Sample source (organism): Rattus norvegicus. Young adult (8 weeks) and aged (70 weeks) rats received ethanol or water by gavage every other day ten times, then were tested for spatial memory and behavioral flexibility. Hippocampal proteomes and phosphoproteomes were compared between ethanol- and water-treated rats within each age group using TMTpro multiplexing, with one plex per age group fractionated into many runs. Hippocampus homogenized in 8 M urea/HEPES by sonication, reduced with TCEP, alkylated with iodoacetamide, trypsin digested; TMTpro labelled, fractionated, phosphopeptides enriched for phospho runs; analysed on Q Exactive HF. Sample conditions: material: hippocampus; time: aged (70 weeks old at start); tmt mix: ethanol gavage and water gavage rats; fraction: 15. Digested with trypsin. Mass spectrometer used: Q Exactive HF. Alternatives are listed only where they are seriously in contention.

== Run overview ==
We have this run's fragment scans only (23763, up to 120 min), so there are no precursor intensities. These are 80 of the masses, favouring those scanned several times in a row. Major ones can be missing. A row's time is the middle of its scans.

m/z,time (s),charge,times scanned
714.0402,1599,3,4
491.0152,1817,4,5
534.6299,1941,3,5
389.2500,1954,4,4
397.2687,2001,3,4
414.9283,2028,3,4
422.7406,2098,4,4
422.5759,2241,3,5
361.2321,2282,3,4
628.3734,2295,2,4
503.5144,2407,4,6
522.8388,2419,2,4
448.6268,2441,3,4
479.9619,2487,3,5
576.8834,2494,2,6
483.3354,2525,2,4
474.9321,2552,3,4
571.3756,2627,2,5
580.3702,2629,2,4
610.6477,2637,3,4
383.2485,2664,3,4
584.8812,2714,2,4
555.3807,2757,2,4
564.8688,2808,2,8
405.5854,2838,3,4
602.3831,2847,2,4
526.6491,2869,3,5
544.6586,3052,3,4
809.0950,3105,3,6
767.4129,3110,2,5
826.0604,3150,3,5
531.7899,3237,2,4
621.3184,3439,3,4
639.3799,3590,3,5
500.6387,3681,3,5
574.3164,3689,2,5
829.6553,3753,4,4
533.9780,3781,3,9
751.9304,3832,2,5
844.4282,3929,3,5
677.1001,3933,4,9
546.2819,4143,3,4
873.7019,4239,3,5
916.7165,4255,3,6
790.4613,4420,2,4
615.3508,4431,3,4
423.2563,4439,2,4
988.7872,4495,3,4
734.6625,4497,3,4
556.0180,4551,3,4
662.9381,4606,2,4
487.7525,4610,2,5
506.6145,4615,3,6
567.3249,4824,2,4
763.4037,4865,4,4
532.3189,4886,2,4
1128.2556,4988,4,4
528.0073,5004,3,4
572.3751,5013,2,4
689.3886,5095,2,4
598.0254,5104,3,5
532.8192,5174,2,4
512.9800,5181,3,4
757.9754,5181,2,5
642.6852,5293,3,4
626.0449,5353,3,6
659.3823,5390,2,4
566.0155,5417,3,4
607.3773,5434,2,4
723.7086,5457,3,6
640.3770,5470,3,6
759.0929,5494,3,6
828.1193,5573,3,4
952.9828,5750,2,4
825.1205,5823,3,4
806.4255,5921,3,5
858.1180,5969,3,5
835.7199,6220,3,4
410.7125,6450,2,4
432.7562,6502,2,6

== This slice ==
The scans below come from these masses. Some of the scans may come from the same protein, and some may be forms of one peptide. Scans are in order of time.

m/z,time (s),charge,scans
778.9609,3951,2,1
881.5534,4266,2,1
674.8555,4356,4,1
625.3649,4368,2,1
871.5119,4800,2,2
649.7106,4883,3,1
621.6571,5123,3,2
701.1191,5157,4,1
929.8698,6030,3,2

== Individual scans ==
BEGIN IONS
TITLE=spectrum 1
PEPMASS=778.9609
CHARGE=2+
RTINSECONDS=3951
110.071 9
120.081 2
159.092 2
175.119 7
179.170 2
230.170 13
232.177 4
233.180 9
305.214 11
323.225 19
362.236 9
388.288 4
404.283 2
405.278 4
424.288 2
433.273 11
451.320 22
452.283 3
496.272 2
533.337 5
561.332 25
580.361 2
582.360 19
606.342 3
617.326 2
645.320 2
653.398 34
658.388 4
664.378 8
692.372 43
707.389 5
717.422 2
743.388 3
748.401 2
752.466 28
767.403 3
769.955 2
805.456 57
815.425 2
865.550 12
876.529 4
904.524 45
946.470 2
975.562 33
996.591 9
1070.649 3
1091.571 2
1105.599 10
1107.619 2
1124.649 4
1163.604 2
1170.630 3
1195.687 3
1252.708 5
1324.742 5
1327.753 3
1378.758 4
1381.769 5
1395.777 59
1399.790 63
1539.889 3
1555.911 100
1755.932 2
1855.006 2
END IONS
Explained peaks:
  305.21 intact tag
  362.24 b_1
  405.28 a_2
  433.27 b_2
  451.32 y_1
  533.34 a_3
  561.33 b_3
  582.36 y_2
  653.40 y_3
  664.38 a_4
  692.37 b_4
  752.47 y_4
  769.96 parent-H2O 2+
  805.46 b_5
  865.55 y_5
  876.53 a_6
  904.52 b_6
  975.56 b_7
  996.59 y_6
  1107.62 y_7-NH3
  1124.65 y_7
  1195.69 y_8
Suggested sequence: [+304.2071]-GAQMIVAMK[+304.2071]
Conf.: confident
From: Protein-serine O-palmitoleoyltransferase porcupine (Porcn, A0A8I5Y6B0)

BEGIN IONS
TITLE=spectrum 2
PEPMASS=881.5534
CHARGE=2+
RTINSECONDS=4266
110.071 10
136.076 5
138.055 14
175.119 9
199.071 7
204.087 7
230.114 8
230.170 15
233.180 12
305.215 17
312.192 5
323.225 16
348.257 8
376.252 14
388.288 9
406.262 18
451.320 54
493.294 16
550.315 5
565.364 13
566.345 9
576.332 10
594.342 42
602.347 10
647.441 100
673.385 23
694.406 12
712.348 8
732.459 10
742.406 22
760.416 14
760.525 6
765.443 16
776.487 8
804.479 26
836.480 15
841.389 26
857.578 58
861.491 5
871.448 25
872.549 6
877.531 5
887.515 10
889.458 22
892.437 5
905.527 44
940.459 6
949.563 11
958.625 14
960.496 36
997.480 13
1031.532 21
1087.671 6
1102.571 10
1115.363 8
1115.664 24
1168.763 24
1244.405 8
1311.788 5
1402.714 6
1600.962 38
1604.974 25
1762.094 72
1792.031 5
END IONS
Explained peaks:
  305.22 intact tag
  312.19 int(TPL)
  406.26 b_1
  451.32 y_1
  493.29 b_2
  566.35 a_3
  576.33 b_3-H2O
  594.34 b_3
  647.44 y_3
  673.39 b_4-H2O
  760.53 y_4
  776.49 a_5
  804.48 b_5
  857.58 y_5
  872.55 parent-H2O 2+
  877.53 a_6
  887.52 b_6-H2O
  905.53 b_6
  958.63 y_6
  1087.67 a_8
  1115.66 b_8
  1168.76 y_8
  1311.79 b_10
  1762.09 parent
Suggested sequence: [+304.2071]-TSTPLTPLPVK[+304.2071]
Conf.: confident
From: F-actin monooxygenase (Mical3, A0A8I6A4K7)

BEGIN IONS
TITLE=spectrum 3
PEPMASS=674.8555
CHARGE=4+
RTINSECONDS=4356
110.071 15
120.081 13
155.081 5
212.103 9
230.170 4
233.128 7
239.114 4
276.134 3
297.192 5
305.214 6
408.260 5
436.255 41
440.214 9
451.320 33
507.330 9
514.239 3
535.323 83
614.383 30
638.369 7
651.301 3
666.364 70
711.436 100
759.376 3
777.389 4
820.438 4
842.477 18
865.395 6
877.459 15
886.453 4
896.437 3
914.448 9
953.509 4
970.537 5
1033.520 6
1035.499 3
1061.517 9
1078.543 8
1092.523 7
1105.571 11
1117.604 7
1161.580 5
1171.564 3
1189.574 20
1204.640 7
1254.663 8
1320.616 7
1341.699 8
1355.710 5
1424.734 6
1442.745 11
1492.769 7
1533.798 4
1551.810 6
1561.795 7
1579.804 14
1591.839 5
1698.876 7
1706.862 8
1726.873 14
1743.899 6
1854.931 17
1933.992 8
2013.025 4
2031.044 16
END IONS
Explained peaks:
  110.07 immonium H
  120.08 immonium F
  155.08 int(PG)
  212.10 int(PGG)
  239.11 int(HT)
  276.13 int(FQ)
  305.21 intact tag
  408.26 a_1
  436.26 b_1
  440.21 int(PGGID)
  451.32 y_1
  507.33 a_2
  514.24 int(THFQ)
  535.32 b_2
  614.38 y_2
  638.37 a_3
  666.36 b_3
  711.44 y_3
  820.44 b_5
  842.48 y_4
  877.46 b_6
  953.51 y_5-NH3
  970.54 y_5
  1105.57 b_8
  1117.60 y_6
  1204.64 b_9
  1254.66 y_7
  1341.70 b_10
  1355.71 y_8
  1424.73 b_11-H2O
  1442.75 b_11
  1492.77 y_9
  1551.81 a_12
  1561.80 b_12-H2O
  1579.80 b_12
  1591.84 y_10
  1698.88 a_13
  1706.86 y_11
  1726.87 b_13
  1854.93 b_14
  1933.99 y_14
  2013.03 y_15-H2O
  2031.04 y_15
Suggested sequence: [+304.2071]-MVMPGGIDVHTHFQMPYK[+304.2071]
Conf.: confident
From: Dihydropyrimidinase-related protein 3 (Dpysl3, Q62952)

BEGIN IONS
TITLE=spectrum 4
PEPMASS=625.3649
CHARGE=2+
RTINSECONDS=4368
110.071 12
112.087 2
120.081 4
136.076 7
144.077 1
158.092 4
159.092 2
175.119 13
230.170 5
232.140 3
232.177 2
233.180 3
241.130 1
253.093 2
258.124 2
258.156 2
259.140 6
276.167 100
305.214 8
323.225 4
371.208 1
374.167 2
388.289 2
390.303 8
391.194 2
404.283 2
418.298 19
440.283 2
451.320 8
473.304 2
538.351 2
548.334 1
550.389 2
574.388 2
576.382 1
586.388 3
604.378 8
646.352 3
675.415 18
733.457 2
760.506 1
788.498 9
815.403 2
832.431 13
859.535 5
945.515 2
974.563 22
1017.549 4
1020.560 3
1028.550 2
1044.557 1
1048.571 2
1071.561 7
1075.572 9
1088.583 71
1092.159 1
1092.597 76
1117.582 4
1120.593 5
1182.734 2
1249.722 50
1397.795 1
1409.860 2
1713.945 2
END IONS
Explained peaks:
  112.09 immonium R-NH3
  158.09 y_1-NH3
  159.09 immonium W
  175.12 y_1
  258.12 int(WA)
  258.16 y_2-H2O
  259.14 y_2-NH3
  276.17 y_2
  305.21 intact tag
  371.21 int(WAL)
  374.17 y_3-NH3
  390.30 a_1
  391.19 y_3
  418.30 b_1
  576.38 a_2
  604.38 b_2
  646.35 y_6
  675.42 b_3
  760.51 a_4
  788.50 b_4
  815.40 y_7-NH3
  832.43 y_7
  859.54 b_5
  974.56 b_6
  1249.72 parent
Suggested sequence: [+304.2071]-IWALADTR
Conf.: confident
From: Epidermal growth factor receptor substrate 15-like 1 (Eps15l1, A0A8I6A726)

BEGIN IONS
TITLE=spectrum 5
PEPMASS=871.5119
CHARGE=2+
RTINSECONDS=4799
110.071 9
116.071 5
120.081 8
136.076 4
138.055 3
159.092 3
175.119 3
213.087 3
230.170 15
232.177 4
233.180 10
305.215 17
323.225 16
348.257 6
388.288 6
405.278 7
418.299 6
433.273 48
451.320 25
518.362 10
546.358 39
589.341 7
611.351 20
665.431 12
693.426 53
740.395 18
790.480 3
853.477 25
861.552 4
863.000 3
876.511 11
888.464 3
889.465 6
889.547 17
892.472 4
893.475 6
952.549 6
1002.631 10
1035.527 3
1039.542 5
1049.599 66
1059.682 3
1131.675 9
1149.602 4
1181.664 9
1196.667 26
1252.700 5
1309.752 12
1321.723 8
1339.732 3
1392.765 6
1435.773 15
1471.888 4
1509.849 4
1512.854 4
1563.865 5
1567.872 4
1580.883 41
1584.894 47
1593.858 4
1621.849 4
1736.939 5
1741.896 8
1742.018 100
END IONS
Explained peaks:
  120.08 immonium F
  305.22 intact tag
  405.28 a_1
  433.27 b_1
  451.32 y_1
  518.36 a_2
  546.36 b_2
  611.35 y_2
  665.43 a_3
  693.43 b_3
  740.40 y_3
  790.48 b_4
  853.48 y_4
  861.55 a_5
  863.00 parent-NH3 2+
  889.55 b_5
  952.55 y_5
  1002.63 b_6
  1049.60 y_6
  1131.68 b_7
  1196.67 y_7
  1309.75 y_8
  1742.02 parent
Suggested sequence: [+304.2071]-QIFPVLEC[+57.0215]K[+304.2071]
Conf.: confident
From: ATP-dependent RNA helicase SUPV3L1, mitochondrial (Supv3l1, Q5EBA1)

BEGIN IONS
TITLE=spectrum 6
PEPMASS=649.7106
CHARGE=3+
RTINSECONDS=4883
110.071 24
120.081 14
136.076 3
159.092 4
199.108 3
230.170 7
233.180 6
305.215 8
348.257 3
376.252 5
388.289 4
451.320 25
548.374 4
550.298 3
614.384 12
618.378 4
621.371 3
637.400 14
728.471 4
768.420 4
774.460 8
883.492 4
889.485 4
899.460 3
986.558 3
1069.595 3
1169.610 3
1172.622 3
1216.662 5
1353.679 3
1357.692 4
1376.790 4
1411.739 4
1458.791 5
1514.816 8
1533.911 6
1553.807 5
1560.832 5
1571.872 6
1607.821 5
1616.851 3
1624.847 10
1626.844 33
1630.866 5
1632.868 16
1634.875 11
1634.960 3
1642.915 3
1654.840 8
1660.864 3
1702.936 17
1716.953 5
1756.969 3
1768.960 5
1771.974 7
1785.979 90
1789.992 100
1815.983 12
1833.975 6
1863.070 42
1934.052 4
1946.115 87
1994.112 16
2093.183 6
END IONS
Explained peaks: nothing assigned
Suggested sequence: unknown

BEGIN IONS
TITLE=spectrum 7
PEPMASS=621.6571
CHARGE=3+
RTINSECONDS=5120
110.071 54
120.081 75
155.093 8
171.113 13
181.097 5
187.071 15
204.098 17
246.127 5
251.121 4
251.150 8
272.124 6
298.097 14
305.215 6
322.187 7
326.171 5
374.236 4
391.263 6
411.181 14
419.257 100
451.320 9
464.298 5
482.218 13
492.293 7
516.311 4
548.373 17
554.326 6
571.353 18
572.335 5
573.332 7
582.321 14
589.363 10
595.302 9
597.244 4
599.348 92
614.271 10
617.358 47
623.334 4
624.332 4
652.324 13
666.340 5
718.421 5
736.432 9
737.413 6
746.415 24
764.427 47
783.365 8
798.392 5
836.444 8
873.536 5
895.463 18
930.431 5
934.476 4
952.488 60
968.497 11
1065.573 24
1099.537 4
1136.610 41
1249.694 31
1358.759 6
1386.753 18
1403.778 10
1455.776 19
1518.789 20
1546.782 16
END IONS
Explained peaks: nothing assigned
Suggested sequence: unassigned

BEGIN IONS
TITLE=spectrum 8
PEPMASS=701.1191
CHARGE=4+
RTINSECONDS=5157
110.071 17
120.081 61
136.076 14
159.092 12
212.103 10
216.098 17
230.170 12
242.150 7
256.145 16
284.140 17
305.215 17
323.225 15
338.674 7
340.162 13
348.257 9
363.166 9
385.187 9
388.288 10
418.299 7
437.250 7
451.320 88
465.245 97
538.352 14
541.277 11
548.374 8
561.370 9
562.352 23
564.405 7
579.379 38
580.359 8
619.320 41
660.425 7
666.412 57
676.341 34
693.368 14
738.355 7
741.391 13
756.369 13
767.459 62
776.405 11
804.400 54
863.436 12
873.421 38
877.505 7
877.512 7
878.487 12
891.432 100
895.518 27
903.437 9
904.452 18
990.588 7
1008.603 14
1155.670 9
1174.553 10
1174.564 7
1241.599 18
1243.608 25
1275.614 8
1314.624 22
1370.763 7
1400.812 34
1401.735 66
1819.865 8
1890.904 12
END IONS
Explained peaks:
  120.08 immonium F
  159.09 immonium W
  212.10 int(PGG)
  216.10 int(QS)
  242.15 int(LQ)
  256.15 int(PW-CO)
  284.14 int(PW)
  305.22 intact tag
  340.16 int(PGGQ)
  363.17 int(SQF)
  385.19 int(PWT)
  437.25 a_1
  451.32 y_1
  465.25 b_1
  541.28 int(PWTGV)
  561.37 y_2-H2O
  562.35 y_2-NH3
  579.38 y_2
  619.32 b_3
  666.41 y_3
  676.34 b_4
  767.46 y_4
  776.41 a_5
  804.40 b_5
  863.44 a_6
  873.42 b_6-H2O
  877.51 y_5-H2O
  878.49 y_5-NH3
  891.43 b_6
  895.52 y_5
  990.59 y_6-H2O
  1008.60 y_6
  1155.67 y_7
  1174.56 b_8
  1275.61 b_9
  1314.62 b_10-H2O
  1370.76 y_9
Suggested sequence: [+304.2071]-C[+57.0215]PGGQSPWTGVSQFLQTSQK[+304.2071]
Conf.: confident
From: Ethanolamine-phosphate cytidylyltransferase (Pcyt2, O88637)

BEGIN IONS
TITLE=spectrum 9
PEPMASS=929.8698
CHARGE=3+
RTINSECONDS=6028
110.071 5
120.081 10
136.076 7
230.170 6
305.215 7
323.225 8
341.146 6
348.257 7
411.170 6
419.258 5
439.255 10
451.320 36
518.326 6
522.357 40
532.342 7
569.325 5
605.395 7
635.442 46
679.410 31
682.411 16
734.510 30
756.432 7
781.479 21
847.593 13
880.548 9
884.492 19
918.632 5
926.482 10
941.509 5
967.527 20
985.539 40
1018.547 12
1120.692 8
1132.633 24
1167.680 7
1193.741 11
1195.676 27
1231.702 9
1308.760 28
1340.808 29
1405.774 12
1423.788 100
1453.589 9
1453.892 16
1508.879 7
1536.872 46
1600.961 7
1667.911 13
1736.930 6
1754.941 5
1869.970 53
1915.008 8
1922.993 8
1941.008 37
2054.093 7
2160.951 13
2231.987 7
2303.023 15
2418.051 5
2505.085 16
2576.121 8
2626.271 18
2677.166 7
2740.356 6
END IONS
Explained peaks:
  110.07 immonium H
  305.22 intact tag
  419.26 b_1
  439.26 int(PLLD)
  451.32 y_1
  518.33 b_2
  522.36 y_2
  635.44 y_3
  734.51 y_4
  756.43 b_4
  847.59 y_5
  884.49 b_5
  918.63 y_6
  926.48 b_14-H2O 2+
  967.53 b_6-H2O
  985.54 b_6
  1018.55 b_16-H2O 2+
  1120.69 y_8
  1167.68 a_8
  1195.68 b_8
  1308.76 b_9
  1405.77 b_10-H2O
  1423.79 b_10
  1508.88 a_11
  1536.87 b_11
  1667.91 b_12
  1736.93 b_13-H2O
  1754.94 b_13
  1869.97 b_14
  1922.99 b_15-H2O
  1941.01 b_15
  2054.09 b_16
Suggested sequence: [+304.2071]-NVHTQTPLLDLMSDALVLAK[+304.2071]
Conf.: confident
From: Glycylpeptide N-tetradecanoyltransferase 1 (Nmt1, Q8K1Q0)

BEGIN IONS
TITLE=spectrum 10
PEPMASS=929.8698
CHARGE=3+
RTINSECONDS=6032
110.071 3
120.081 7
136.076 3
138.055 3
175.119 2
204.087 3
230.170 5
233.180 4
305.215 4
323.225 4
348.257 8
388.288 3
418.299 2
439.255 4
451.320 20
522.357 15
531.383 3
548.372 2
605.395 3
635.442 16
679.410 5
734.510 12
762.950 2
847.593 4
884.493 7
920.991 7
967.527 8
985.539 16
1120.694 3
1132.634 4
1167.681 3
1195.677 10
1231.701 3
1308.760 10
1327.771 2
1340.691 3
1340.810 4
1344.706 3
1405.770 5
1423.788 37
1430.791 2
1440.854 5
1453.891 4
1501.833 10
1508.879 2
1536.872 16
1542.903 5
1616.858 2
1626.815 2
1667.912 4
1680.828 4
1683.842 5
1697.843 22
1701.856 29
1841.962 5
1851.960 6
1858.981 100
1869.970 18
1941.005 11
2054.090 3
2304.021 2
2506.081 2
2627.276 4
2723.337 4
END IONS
The same precursor as scan 9 and at about the same time. Shared peaks include that scan's b_15, b_16, y_1, y_2, y_3, y_4, y_5 and y_8.
Explained peaks:
  110.07 immonium H
  305.22 intact tag
  439.26 int(PLLD)
  451.32 y_1
  522.36 y_2
  635.44 y_3
  734.51 y_4
  847.59 y_5
  884.49 b_5
  967.53 b_6-H2O
  985.54 b_6
  1120.69 y_8
  1167.68 a_8
  1195.68 b_8
  1308.76 b_9
  1405.77 b_10-H2O
  1423.79 b_10
  1508.88 a_11
  1536.87 b_11
  1667.91 b_12
  1851.96 b_14-H2O
  1869.97 b_14
  1941.01 b_15
  2054.09 b_16
Suggested sequence: [+304.2071]-NVHTQTPLLDLMSDALVLAK[+304.2071]
Conf.: confident
From: Glycylpeptide N-tetradecanoyltransferase 1 (Nmt1, Q8K1Q0)

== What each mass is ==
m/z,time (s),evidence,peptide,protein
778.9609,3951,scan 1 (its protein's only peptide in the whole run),[+304.2071]-GAQMIVAMK[+304.2071],Porcn (rests on one peptide)
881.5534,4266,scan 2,[+304.2071]-TSTPLTPLPVK[+304.2071],Mical3
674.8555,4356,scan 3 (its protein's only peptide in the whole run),[+304.2071]-MVMPGGIDVHTHFQMPYK[+304.2071],Dpysl3 (rests on one peptide)
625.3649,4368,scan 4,[+304.2071]-IWALADTR,Eps15l1
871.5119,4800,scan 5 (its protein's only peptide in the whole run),[+304.2071]-QIFPVLEC[+57.0215]K[+304.2071],Supv3l1 (rests on one peptide)
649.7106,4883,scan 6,unassigned,-
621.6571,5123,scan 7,unassigned,-
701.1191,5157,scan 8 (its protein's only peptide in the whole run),[+304.2071]-C[+57.0215]PGGQSPWTGVSQFLQTSQK[+304.2071],Pcyt2 (rests on one peptide)
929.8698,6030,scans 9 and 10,[+304.2071]-NVHTQTPLLDLMSDALVLAK[+304.2071],Nmt1